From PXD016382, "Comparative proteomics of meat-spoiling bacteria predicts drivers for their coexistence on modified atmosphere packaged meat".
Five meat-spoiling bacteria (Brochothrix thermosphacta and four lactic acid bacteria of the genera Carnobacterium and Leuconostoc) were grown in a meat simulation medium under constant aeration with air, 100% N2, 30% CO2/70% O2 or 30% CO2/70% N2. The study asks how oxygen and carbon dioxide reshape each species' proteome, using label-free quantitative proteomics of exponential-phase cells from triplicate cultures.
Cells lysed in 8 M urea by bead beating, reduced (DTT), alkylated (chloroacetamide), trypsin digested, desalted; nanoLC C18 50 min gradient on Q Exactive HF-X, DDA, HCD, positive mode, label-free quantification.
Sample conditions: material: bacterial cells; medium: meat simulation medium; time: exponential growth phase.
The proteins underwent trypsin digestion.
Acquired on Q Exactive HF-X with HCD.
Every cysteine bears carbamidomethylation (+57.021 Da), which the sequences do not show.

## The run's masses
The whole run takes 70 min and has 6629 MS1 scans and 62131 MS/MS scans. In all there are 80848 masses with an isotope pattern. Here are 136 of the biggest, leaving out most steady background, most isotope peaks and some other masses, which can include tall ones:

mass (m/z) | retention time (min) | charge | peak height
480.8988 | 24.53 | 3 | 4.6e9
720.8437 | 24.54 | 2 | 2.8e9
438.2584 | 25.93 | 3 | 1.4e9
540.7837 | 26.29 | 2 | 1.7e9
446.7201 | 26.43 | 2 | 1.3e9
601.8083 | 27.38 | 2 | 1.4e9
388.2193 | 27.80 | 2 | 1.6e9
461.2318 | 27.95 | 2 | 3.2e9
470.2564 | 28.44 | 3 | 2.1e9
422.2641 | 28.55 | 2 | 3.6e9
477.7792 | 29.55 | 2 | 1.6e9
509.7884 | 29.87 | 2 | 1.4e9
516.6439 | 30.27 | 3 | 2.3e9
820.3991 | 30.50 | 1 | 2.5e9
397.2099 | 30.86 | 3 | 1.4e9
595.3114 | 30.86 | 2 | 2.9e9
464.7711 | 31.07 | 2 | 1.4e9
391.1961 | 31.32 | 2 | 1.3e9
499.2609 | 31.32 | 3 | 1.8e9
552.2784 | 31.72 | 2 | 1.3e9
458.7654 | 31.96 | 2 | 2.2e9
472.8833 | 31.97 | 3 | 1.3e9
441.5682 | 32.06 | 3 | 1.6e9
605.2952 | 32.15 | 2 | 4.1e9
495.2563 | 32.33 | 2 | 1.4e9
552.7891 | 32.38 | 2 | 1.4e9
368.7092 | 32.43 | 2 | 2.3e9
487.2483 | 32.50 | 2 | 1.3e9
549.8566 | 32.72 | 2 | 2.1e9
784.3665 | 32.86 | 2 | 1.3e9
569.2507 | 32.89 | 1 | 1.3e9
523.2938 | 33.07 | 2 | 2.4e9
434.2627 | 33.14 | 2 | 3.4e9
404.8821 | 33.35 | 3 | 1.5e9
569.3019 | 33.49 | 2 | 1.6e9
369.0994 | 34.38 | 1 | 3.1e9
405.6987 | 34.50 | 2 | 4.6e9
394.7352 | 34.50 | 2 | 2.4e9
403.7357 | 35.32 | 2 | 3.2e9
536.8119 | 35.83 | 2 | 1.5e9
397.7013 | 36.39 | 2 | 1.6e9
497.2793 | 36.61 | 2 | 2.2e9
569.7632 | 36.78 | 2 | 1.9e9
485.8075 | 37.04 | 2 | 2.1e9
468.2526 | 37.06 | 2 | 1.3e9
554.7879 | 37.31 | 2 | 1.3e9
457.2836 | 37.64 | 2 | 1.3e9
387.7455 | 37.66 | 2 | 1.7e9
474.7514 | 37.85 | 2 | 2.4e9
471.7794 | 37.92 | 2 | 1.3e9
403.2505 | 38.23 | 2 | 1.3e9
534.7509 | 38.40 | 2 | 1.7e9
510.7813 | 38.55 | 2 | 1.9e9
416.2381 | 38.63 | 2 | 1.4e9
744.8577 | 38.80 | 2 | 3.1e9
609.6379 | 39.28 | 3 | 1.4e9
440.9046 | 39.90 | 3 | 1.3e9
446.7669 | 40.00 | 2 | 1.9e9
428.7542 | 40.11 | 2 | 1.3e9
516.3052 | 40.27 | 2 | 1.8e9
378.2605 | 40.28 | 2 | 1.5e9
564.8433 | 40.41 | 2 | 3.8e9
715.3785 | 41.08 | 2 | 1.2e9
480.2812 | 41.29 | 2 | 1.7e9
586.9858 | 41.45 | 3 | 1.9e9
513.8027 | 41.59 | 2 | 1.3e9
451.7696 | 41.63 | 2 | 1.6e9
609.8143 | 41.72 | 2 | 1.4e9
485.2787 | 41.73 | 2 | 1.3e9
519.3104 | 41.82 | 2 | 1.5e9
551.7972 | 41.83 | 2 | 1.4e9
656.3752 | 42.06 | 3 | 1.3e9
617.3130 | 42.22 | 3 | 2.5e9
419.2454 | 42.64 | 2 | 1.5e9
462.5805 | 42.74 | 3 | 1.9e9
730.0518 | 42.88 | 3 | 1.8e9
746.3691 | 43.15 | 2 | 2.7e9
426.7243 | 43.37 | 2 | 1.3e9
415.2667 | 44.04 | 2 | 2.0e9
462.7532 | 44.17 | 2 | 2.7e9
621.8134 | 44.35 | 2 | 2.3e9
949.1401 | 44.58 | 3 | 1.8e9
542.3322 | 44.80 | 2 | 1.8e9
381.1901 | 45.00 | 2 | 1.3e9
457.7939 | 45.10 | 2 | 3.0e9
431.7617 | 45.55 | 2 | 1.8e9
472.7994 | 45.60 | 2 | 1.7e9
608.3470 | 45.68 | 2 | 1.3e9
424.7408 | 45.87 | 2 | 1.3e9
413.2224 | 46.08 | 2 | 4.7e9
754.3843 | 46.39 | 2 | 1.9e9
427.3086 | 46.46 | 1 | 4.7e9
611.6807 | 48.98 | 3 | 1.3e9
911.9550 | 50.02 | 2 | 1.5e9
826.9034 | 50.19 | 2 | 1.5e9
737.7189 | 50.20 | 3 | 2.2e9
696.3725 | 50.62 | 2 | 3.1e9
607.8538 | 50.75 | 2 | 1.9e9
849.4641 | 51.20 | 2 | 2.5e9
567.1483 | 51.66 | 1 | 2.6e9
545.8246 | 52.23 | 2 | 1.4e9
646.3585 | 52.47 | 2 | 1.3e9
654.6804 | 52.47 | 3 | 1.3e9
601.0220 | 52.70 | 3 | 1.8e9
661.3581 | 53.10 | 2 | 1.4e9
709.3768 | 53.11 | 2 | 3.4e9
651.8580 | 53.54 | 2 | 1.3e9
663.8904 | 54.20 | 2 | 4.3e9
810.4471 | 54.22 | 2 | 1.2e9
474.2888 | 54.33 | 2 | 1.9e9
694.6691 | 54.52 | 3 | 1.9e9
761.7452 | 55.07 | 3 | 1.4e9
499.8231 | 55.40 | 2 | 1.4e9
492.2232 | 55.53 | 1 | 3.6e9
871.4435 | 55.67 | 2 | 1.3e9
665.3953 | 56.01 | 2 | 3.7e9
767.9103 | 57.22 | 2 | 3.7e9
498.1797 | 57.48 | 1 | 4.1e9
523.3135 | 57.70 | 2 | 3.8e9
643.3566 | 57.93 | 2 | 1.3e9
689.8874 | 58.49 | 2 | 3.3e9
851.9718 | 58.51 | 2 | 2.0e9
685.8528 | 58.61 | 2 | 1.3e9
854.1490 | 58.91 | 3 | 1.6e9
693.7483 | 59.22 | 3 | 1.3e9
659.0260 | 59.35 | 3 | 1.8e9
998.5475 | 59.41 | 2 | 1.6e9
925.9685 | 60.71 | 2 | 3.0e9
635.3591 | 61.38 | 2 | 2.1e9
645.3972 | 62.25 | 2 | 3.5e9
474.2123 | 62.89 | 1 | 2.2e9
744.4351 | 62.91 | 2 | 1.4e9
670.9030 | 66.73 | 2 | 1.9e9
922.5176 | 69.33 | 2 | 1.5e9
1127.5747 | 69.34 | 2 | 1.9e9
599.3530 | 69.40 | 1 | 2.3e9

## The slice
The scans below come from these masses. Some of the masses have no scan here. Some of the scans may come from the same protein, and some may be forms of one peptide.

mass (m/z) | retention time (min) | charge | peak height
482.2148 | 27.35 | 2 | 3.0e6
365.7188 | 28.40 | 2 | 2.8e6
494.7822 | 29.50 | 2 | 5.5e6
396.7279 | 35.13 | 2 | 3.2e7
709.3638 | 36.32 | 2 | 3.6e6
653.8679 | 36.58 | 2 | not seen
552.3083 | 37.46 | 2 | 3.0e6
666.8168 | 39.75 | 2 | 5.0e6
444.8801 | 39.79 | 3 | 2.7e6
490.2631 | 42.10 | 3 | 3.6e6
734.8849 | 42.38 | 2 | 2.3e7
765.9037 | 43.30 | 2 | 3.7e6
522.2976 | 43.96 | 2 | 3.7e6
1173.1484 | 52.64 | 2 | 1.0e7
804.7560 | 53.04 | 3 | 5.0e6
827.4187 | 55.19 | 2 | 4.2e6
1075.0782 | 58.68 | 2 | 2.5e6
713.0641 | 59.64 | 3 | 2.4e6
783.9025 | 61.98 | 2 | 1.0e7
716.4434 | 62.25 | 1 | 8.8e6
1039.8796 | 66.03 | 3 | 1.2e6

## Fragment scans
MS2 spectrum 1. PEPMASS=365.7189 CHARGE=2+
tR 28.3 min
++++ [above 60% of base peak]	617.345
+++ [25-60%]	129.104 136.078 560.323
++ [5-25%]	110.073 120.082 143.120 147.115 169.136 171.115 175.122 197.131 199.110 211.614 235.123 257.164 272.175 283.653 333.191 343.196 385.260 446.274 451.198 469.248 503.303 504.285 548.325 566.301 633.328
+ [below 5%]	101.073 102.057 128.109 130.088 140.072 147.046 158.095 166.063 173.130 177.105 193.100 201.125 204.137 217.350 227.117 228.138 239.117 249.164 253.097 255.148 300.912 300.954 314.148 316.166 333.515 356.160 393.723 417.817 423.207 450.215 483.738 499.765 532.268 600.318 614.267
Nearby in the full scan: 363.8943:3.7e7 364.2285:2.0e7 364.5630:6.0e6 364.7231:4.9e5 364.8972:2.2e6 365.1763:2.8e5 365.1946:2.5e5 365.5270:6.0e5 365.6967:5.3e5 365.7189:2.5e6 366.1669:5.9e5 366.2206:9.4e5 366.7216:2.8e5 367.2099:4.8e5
Top hit: LGGGIGTR (99%)
Peaks accounted for: {"175.122": "y1", "333.191": "y3", "446.274": "y4", "503.303": "y5", "560.323": "y6", "617.345": "y7", "171.115": "b2", "228.138": "b3", "158.095": "y1-NH3", "316.166": "y3-NH3", "600.318": "y7-NH3", "143.120": "a2"}

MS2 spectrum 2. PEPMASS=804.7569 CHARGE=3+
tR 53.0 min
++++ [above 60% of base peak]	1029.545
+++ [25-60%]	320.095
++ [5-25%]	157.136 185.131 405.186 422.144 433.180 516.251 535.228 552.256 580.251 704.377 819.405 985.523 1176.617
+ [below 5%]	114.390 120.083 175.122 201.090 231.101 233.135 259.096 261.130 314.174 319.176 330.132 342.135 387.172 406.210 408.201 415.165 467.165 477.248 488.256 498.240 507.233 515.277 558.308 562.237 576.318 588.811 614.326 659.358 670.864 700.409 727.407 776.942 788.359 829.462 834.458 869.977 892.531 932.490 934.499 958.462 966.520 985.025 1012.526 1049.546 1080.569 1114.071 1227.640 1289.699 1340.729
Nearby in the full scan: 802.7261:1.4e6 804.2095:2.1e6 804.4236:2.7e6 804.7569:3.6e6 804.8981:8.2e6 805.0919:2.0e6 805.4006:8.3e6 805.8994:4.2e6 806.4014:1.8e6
Top hit: LAEETEADVIIFNHGLTPGQTR at M+1 (99%)
Peaks accounted for: {"175.122": "y1", "558.308": "y5", "659.358": "y6", "829.462": "y8", "966.520": "y9", "1080.569": "y10", "1227.640": "y11", "614.326": "y11^2", "1340.729": "y12", "670.864": "y12^2", "727.407": "y13^2", "776.942": "y14^2", "834.458": "y15^2", "869.977": "y16^2", "934.499": "y17^2", "985.025": "y18^2", "1049.546": "y19^2", "1114.071": "y20^2", "185.131": "b2", "314.174": "b3", "157.136": "a2", "120.083": "imm F", "985.523": "y18^2 M+1"}

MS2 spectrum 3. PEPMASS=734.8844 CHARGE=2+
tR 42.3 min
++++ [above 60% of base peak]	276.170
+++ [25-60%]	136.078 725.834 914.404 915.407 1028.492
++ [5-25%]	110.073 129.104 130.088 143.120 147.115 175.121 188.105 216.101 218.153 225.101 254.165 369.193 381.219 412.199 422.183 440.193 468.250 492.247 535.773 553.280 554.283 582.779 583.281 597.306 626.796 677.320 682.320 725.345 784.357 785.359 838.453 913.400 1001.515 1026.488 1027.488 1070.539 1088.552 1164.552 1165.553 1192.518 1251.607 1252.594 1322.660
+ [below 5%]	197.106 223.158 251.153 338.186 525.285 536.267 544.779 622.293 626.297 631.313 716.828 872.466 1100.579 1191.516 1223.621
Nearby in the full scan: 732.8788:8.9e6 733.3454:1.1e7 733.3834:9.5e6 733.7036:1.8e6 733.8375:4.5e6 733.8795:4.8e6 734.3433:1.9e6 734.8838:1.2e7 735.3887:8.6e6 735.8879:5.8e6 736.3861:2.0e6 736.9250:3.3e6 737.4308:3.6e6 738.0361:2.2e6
Top hit: RPDLDAGIYSYAK (99%)
Peaks accounted for: {"147.115": "y1", "218.153": "y2", "381.219": "y3", "468.250": "y4", "631.313": "y5", "872.466": "y8", "1100.579": "y10", "254.165": "b2", "369.193": "b3", "597.306": "b5", "838.453": "b8", "1001.515": "b9", "1088.552": "b10", "544.779": "b10^2", "1251.607": "b11", "1322.660": "b12", "129.104": "y1-H2O", "130.088": "y1-NH3", "1070.539": "b10-H2O", "535.773": "b10-H2O^2", "536.267": "b10-NH3^2", "1223.621": "a11", "136.078": "imm Y"}

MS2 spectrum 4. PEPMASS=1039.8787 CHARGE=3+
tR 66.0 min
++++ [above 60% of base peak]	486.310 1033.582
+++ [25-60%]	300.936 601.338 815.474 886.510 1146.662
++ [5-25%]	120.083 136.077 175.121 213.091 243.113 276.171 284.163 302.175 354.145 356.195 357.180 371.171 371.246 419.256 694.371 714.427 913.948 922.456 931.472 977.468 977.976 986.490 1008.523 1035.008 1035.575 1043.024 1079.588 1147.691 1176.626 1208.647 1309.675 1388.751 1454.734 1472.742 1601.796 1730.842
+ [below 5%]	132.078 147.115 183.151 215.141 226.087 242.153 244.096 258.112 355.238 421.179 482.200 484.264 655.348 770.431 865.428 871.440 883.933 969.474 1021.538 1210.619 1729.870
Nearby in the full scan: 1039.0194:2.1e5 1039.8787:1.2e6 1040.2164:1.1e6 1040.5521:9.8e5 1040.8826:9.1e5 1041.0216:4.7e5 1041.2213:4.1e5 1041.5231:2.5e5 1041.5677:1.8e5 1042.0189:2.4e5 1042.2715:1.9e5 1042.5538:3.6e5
Top hit: STLLNQLTHAETYEQNQLFATLDPLTR (99%)
Peaks accounted for: {"175.121": "y1", "276.171": "y2", "486.310": "y4", "601.338": "y5", "714.427": "y6", "815.474": "y7", "886.510": "y8", "1033.582": "y9", "1146.662": "y10", "1388.751": "y12", "302.175": "b3", "1079.588": "b10", "1208.647": "b11", "1309.675": "b12", "655.348": "b12^2", "1472.742": "b13", "1601.796": "b14", "1729.870": "b15", "865.428": "b15^2", "922.456": "b16^2", "986.490": "b17^2", "1043.024": "b18^2", "371.246": "y3-H2O", "284.163": "b3-H2O", "1454.734": "b13-H2O", "913.948": "b16-NH3^2", "977.468": "b17-H2O^2", "977.976": "b17-NH3^2", "213.091": "int. DP", "215.141": "int. TL", "242.153": "int. QL", "243.113": "int. NQ", "258.112": "int. EQ", "356.195": "int. LNQ", "371.171": "int. QNQ", "421.179": "int. YEQ", "120.083": "imm F", "136.077": "imm Y"}

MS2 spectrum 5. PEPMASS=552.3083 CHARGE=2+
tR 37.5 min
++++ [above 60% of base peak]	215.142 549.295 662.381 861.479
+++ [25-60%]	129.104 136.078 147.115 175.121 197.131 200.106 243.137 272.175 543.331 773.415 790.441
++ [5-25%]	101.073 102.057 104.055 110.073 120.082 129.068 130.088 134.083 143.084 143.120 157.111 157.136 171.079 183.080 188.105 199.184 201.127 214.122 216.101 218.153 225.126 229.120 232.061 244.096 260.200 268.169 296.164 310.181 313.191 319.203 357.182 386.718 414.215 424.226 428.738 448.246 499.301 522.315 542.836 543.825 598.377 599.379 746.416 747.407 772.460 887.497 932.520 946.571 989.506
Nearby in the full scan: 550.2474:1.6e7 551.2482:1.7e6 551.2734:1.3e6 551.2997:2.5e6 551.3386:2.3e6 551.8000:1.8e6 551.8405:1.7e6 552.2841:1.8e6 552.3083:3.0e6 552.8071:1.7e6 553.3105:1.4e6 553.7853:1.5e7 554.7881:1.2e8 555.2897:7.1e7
Top hit: ELAQLTETAK (99%)
Peaks accounted for: {"147.115": "y1", "218.153": "y2", "319.203": "y3", "448.246": "y4", "549.295": "y5", "662.381": "y6", "790.441": "y7", "861.479": "y8", "243.137": "b2", "129.104": "y1-H2O", "130.088": "y1-NH3", "201.127": "y2-NH3", "773.415": "y7-NH3", "386.718": "y7-H2O^2", "225.126": "b2-H2O", "296.164": "b3-H2O", "424.226": "b4-H2O", "102.057": "a1", "215.142": "a2", "200.106": "int. AQ", "313.191": "int. LAQ", "101.073": "imm Q"}

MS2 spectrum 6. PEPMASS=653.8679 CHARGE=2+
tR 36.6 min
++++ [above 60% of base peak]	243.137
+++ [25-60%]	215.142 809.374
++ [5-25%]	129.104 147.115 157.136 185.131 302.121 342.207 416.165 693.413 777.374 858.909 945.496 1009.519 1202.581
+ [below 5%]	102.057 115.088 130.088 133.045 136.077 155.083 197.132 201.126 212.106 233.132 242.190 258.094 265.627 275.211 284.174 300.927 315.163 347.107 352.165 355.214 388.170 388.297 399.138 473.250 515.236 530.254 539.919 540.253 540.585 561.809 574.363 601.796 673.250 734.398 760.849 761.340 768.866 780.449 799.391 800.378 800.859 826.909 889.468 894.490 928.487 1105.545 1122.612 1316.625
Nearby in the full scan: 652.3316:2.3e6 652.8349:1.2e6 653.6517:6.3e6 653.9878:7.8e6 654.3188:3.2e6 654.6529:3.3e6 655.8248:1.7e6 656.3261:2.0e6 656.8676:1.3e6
Top hit: ALLDNSPQIAHK (90%)
Peaks accounted for: {"147.115": "y1", "284.174": "y2", "355.214": "y3", "693.413": "y6", "780.449": "y7", "894.490": "y8", "1009.519": "y9", "1122.612": "y10", "561.809": "y10^2", "185.131": "b2", "129.104": "y1-H2O", "130.088": "y1-NH3", "157.136": "a2"}
Likely also present: LEVPGM(ox)NPCPNCGELKK, charge 3, m/z 653.65; its peaks: b2 243.137, y2 275.211, b3 342.207, y3 388.297, y5 574.363, y6 734.398, y8 945.496, y10 1202.581, y11 1316.625

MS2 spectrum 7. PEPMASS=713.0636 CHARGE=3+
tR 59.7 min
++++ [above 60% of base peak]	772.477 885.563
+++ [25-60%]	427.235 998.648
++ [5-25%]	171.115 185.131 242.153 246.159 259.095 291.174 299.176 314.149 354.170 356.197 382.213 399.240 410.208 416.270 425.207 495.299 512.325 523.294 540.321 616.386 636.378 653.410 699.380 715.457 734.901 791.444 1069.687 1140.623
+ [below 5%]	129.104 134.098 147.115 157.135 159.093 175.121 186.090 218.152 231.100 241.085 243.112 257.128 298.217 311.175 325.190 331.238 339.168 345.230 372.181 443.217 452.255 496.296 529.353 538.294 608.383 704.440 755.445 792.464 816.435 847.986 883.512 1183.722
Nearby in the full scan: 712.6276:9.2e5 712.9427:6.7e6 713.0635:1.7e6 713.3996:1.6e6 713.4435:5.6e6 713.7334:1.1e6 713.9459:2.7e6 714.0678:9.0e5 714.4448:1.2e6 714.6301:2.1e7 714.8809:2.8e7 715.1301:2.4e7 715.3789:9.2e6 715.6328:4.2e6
Top hit: EELAILAASVEQQSSHILAK (90%)
Peaks accounted for: {"147.115": "y1", "218.152": "y2", "331.238": "y3", "755.445": "y7", "883.512": "y8", "1140.623": "y10", "699.380": "y13^2", "734.901": "y14^2", "791.444": "y15^2", "847.986": "y16^2", "259.095": "b2", "372.181": "b3", "443.217": "b4", "129.104": "y1-H2O", "241.085": "b2-H2O", "354.170": "b3-H2O", "425.207": "b4-H2O", "538.294": "b5-H2O", "231.100": "a2"}
Likely also present: LGANAILGVSIAVAR, charge 2, m/z 712.94; its peaks: b2 171.115, y1 175.121, b3 242.153, y2 246.159, y3 345.230, b4 356.197, y4 416.270, b5 427.235, y5 529.353, b6 540.321, y6 616.386, b7 653.410, y7 715.457, y8 772.477, y9 885.563, y10 998.648, y11 1069.687

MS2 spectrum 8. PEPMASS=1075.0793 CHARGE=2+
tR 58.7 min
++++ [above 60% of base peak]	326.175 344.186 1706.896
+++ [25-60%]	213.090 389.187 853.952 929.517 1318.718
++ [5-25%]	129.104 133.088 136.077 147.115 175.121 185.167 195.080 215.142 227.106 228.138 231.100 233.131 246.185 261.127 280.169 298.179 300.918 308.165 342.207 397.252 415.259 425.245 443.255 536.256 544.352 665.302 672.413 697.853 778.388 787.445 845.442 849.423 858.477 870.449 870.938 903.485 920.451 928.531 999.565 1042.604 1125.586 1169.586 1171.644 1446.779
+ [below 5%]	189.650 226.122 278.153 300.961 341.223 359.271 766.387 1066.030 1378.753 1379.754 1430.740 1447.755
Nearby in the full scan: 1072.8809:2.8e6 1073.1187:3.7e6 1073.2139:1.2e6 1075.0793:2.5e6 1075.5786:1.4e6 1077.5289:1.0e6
Top hit: ETLVPYQFEIAADQGGALVK (99%)
Peaks accounted for: {"147.115": "y1", "246.185": "y2", "359.271": "y3", "544.352": "y6", "672.413": "y7", "787.445": "y8", "858.477": "y9", "929.517": "y10", "1042.604": "y11", "1171.644": "y12", "1318.718": "y13", "1446.779": "y14", "1706.896": "y16", "853.952": "y16^2", "903.485": "y17^2", "231.100": "b2", "344.186": "b3", "443.255": "b4", "129.104": "y1-H2O", "845.442": "y16-NH3^2", "213.090": "b2-H2O", "326.175": "b3-H2O", "425.245": "b4-H2O", "415.259": "a4", "215.142": "int. TL", "233.131": "int. PY-CO", "261.127": "int. PY", "341.223": "int. GALV", "389.187": "int. PYQ", "536.256": "int. PYQF", "665.302": "int. PYQFE", "778.388": "int. PYQFEI", "136.077": "imm Y"}

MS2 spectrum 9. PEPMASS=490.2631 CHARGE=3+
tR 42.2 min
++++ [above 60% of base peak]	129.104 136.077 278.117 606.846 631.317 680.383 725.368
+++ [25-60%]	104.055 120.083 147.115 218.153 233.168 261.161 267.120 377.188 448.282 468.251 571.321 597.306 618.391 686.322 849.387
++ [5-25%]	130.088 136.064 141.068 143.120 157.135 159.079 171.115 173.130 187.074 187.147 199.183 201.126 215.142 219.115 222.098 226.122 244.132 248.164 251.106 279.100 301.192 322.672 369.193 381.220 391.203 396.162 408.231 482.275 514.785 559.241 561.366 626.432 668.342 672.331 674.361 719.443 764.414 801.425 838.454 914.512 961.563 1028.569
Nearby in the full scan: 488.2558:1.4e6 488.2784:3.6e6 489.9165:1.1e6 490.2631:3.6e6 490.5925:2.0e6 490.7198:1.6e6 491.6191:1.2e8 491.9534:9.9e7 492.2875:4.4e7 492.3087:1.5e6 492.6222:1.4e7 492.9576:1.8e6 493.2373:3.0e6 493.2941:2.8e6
The same neutral mass as scan 3, in a different charge state and at about the same time. Recurring here: that scan's b3, b5, b8, y1, y2, y3, y4 and y5.
Top hit: RPDLDAGIYSYAK (90%)
Peaks accounted for: {"147.115": "y1", "218.153": "y2", "381.220": "y3", "468.251": "y4", "631.317": "y5", "801.425": "y7", "369.193": "b3", "482.275": "b4", "597.306": "b5", "668.342": "b6", "725.368": "b7", "838.454": "b8", "129.104": "y1-H2O", "130.088": "y1-NH3", "201.126": "y2-NH3", "136.077": "imm Y"}

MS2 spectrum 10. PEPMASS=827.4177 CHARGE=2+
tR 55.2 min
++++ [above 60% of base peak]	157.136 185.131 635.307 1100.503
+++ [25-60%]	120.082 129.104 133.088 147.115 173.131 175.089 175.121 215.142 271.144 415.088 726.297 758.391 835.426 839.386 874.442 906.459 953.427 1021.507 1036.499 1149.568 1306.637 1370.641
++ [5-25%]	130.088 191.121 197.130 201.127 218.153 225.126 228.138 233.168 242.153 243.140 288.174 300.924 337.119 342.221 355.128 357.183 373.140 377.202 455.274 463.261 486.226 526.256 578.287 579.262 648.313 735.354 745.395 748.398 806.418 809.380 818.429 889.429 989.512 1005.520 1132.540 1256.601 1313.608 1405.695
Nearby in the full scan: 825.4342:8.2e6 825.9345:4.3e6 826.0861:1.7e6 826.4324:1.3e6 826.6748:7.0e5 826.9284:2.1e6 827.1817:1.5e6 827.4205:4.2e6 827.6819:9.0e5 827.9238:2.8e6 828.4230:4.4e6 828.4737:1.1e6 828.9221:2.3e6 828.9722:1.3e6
Top hit: AIVGGGVFNLM(ox)SDMAR (99%)
Peaks accounted for: {"175.121": "y1", "377.202": "y3", "579.262": "y5", "726.297": "y6", "839.386": "y7", "953.427": "y8", "1100.503": "y9", "1256.601": "y11", "1313.608": "y12", "1370.641": "y13", "735.354": "y14^2", "185.131": "b2", "455.274": "b6", "889.429": "y8-CH4SO", "1036.499": "y9-CH4SO", "648.313": "y12-H2O^2", "1306.637": "y13-CH4SO", "157.136": "a2", "818.429": "precursor-H2O^2", "271.144": "int. VGGG", "120.082": "imm F"}

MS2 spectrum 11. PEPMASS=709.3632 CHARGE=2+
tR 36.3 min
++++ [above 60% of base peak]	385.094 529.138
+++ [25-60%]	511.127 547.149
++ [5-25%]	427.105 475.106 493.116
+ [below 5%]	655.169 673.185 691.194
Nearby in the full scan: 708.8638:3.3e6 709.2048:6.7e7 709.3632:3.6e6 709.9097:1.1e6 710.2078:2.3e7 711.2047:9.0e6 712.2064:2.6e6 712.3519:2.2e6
Top hit: no peptide assigned

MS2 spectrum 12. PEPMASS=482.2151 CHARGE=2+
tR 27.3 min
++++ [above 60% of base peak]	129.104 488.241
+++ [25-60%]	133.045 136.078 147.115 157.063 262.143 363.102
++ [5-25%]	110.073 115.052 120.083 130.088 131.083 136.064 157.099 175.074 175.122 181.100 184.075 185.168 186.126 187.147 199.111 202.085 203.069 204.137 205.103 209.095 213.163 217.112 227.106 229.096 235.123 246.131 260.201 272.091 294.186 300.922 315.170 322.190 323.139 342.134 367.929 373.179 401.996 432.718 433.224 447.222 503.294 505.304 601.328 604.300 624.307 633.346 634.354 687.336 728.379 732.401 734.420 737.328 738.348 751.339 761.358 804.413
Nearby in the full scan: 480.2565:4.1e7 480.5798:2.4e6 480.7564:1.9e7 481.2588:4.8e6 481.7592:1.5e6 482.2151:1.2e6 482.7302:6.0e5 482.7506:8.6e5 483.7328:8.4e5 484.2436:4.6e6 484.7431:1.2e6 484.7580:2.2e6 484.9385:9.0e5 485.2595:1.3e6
Top hit: SDCLPEDK (99%)
Peaks accounted for: {"147.115": "y1", "262.143": "y2", "488.241": "y4", "601.328": "y5", "761.358": "y6", "203.069": "b2", "363.102": "b3", "129.104": "y1-H2O", "130.088": "y1-NH3", "373.179": "y3-H2O", "175.074": "a2", "342.134": "int. PED", "133.045": "imm C(cam)"}

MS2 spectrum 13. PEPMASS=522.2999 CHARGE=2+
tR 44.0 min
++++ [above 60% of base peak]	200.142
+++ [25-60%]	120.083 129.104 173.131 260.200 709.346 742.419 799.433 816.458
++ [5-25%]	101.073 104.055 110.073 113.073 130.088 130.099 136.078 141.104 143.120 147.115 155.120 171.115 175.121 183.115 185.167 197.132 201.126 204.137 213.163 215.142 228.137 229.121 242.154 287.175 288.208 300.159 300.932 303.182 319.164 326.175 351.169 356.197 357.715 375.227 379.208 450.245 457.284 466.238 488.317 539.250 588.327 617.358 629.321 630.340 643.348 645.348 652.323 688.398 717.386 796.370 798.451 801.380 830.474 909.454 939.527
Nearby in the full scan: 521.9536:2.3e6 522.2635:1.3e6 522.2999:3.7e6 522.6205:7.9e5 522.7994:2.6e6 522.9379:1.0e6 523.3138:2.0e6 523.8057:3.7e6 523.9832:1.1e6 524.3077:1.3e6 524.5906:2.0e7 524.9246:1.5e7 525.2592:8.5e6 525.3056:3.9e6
Top hit: NIQAEIDLK (99%)
Peaks accounted for: {"147.115": "y1", "260.200": "y2", "375.227": "y3", "488.317": "y4", "617.358": "y5", "688.398": "y6", "816.458": "y7", "228.137": "b2", "356.197": "b3", "129.104": "y1-H2O", "130.088": "y1-NH3", "798.451": "y7-H2O", "799.433": "y7-NH3", "539.250": "b5-NH3", "200.142": "a2", "101.073": "imm Q"}
Likely also present: SKQEIGVIGMAVM(ox)GK, charge 3, m/z 521.95; its peaks: y2 204.137, y4 450.245, b6 643.348, y6 652.323, y7 709.346, b7 742.419

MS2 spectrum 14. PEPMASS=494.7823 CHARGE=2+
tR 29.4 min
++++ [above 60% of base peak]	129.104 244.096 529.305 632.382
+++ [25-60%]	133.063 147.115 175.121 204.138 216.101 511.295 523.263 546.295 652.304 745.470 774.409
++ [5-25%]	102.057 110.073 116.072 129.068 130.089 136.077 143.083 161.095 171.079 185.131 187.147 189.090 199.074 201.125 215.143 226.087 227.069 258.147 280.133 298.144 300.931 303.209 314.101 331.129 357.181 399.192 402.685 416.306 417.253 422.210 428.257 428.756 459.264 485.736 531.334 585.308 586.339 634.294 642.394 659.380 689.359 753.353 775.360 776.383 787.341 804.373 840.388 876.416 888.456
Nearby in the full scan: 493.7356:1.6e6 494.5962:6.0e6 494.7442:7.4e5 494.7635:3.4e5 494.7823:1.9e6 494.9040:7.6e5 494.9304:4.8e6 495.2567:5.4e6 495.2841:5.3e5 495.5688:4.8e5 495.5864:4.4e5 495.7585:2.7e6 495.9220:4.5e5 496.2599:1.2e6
Top hit: DQITDIKR (99%)
Peaks accounted for: {"175.121": "y1", "416.306": "y3", "531.334": "y4", "632.382": "y5", "745.470": "y6", "244.096": "b2", "357.181": "b3", "428.257": "y7-H2O^2", "428.756": "y7-NH3^2", "226.087": "b2-H2O", "227.069": "b2-NH3", "216.101": "a2"}
Likely also present: TNDIENVGK, charge 2, m/z 495.26; its peaks: y1 147.115, y2 204.138, y3 303.209, b3 331.129, y4 417.253, y5 546.295, y6 659.380, y7 774.409, y8 888.456

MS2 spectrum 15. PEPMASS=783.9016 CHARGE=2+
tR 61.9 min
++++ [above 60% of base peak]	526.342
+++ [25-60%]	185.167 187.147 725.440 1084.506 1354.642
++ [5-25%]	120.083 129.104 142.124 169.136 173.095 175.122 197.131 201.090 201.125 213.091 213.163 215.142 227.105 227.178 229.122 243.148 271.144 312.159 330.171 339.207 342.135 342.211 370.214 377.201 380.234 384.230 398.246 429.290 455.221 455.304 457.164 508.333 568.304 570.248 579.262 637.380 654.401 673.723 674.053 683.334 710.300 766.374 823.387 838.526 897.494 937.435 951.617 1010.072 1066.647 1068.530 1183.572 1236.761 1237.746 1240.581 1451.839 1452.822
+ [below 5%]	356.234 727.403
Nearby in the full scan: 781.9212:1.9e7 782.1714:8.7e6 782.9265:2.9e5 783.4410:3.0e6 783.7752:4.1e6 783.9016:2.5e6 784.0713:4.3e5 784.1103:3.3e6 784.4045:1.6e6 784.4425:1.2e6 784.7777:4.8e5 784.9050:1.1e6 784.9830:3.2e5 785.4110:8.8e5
Compared with scan 10, this peptide measures about 87.03 Da lighter. The peaks in common include scan 10's y1, y3 and y5.
Top hit: IVGGGVFNLMSDMAR (99%)
Peaks accounted for: {"175.122": "y1", "377.201": "y3", "579.262": "y5", "710.300": "y6", "823.387": "y7", "937.435": "y8", "1084.506": "y9", "1183.572": "y10", "1354.642": "y13", "213.163": "b2", "384.230": "b5", "185.167": "a2", "356.234": "a5", "271.144": "int. VGGG", "120.083": "imm F"}

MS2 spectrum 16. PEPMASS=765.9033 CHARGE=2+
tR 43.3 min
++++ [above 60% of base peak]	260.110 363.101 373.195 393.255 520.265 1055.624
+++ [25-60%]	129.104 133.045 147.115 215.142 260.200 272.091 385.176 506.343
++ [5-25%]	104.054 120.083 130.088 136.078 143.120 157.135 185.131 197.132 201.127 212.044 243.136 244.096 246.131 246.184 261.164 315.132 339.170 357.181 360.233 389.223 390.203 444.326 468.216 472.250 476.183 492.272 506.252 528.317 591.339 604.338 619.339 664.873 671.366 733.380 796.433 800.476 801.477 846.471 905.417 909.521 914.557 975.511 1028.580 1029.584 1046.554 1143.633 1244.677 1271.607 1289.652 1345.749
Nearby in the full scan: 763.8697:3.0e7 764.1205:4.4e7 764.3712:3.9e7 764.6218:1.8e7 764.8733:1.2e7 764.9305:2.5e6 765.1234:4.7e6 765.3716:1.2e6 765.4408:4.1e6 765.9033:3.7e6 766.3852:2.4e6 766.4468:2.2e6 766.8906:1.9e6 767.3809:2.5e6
Compared with scan 12, this peptide measures about 567.38 Da heavier. The peaks in common include scan 12's b3 and y1. Shifted by that mass: scan 12's y4 to 1055.624 (y9 here).
Top hit: SDCLPEDKINVLK (70%); or another sequence or form (30%)
Peaks accounted for: {"147.115": "y1", "260.200": "y2", "1055.624": "y9", "528.317": "y9^2", "664.873": "y11^2", "363.101": "b3", "476.183": "b4", "1271.607": "b11", "129.104": "y1-H2O", "130.088": "y1-NH3", "133.045": "imm C(cam)"}

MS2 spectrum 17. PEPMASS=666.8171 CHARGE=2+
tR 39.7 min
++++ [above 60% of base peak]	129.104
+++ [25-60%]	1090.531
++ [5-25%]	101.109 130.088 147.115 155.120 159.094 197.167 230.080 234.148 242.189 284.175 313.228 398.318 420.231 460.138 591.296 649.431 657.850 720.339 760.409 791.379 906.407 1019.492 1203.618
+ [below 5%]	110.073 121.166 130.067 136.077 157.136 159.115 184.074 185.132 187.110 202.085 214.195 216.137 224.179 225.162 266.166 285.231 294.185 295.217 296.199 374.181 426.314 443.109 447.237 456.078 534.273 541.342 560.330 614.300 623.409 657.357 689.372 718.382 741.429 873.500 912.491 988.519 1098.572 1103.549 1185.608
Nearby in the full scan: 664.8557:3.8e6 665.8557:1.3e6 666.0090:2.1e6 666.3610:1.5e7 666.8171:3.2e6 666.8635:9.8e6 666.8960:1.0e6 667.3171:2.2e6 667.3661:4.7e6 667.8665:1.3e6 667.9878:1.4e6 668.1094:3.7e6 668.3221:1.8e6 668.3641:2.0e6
Top hit: NDDDIAELYHK (99%)
Peaks accounted for: {"147.115": "y1", "284.175": "y2", "447.237": "y3", "560.330": "y4", "689.372": "y5", "760.409": "y6", "873.500": "y7", "988.519": "y8", "1103.549": "y9", "230.080": "b2", "460.138": "b4", "129.104": "y1-H2O", "130.088": "y1-NH3", "266.166": "y2-H2O", "443.109": "b4-NH3", "202.085": "a2", "101.109": "imm K", "110.073": "imm H", "136.077": "imm Y"}
Likely also present: KIALDAEGNWSK, charge 2, m/z 666.36; its peaks: y2 234.148, b2 242.189, b3 313.228, y3 420.231, b4 426.314, y4 534.273, b5 541.342, y5 591.296, y6 720.339, b7 741.429, y7 791.379, y8 906.407, b9 912.491, y9 1019.492, y10 1090.531, b10 1098.572, b11 1185.608, y11 1203.618

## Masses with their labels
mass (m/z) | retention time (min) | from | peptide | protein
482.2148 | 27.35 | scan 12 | SDCLPEDK | Cd(2+)-exporting ATPase (A0AAW9K528)
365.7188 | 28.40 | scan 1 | LGGGIGTR | hflX
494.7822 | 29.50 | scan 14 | DQITDIKR | hflX
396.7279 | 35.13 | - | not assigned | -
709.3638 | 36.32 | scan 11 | not assigned | -
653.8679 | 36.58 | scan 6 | ALLDNSPQIAHK | Cd(2+)-exporting ATPase (A0AAW9K528)
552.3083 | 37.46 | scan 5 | ELAQLTETAK | hflX
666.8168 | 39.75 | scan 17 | NDDDIAELYHK | hflX
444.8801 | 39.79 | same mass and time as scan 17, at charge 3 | NDDDIAELYHK | hflX
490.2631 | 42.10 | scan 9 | RPDLDAGIYSYAK | arcD
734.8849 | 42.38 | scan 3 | RPDLDAGIYSYAK | arcD
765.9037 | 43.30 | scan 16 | SDCLPEDKINVLK (uncertain) | Cd(2+)-exporting ATPase (A0AAW9K528), if the peptide is right
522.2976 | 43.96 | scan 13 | NIQAEIDLK | hflX
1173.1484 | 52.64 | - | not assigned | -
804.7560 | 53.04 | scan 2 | LAEETEADVIIFNHGLTPGQTR at M+1 | hflX
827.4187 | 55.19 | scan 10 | AIVGGGVFNLM(ox)SDMAR | arcD
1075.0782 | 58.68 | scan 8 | ETLVPYQFEIAADQGGALVK | hflX
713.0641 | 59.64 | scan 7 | EELAILAASVEQQSSHILAK | Cd(2+)-exporting ATPase (A0AAW9K528)
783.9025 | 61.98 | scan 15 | IVGGGVFNLMSDMAR | arcD
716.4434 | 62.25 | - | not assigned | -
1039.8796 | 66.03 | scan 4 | STLLNQLTHAETYEQNQLFATLDPLTR | hflX

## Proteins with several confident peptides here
- Scans 1, 2, 4, 5, 8, 13, 14 and 17: 8 peptides of GTPase HflX (hflX, A0AAW9JRV4). These scans cover residues 30-39, 70-100, 147-154, 170-177, 212-238, 341-351 and 358-377 of its 415 residues.
- Scans 3, 9, 10 and 15: 3 peptides of Arginine-ornithine antiporter (arcD, A0AAW9JMN6). These scans cover residues 22-37 and 69-81 of its 477 residues.
- Scans 6, 7 and 12: 3 peptides of Cd(2+)-exporting ATPase (RAK27_01895, A0AAW9K528). These scans cover residues 107-118, 328-347 and 465-472 of its 602 residues. Scan 16 may belong here too.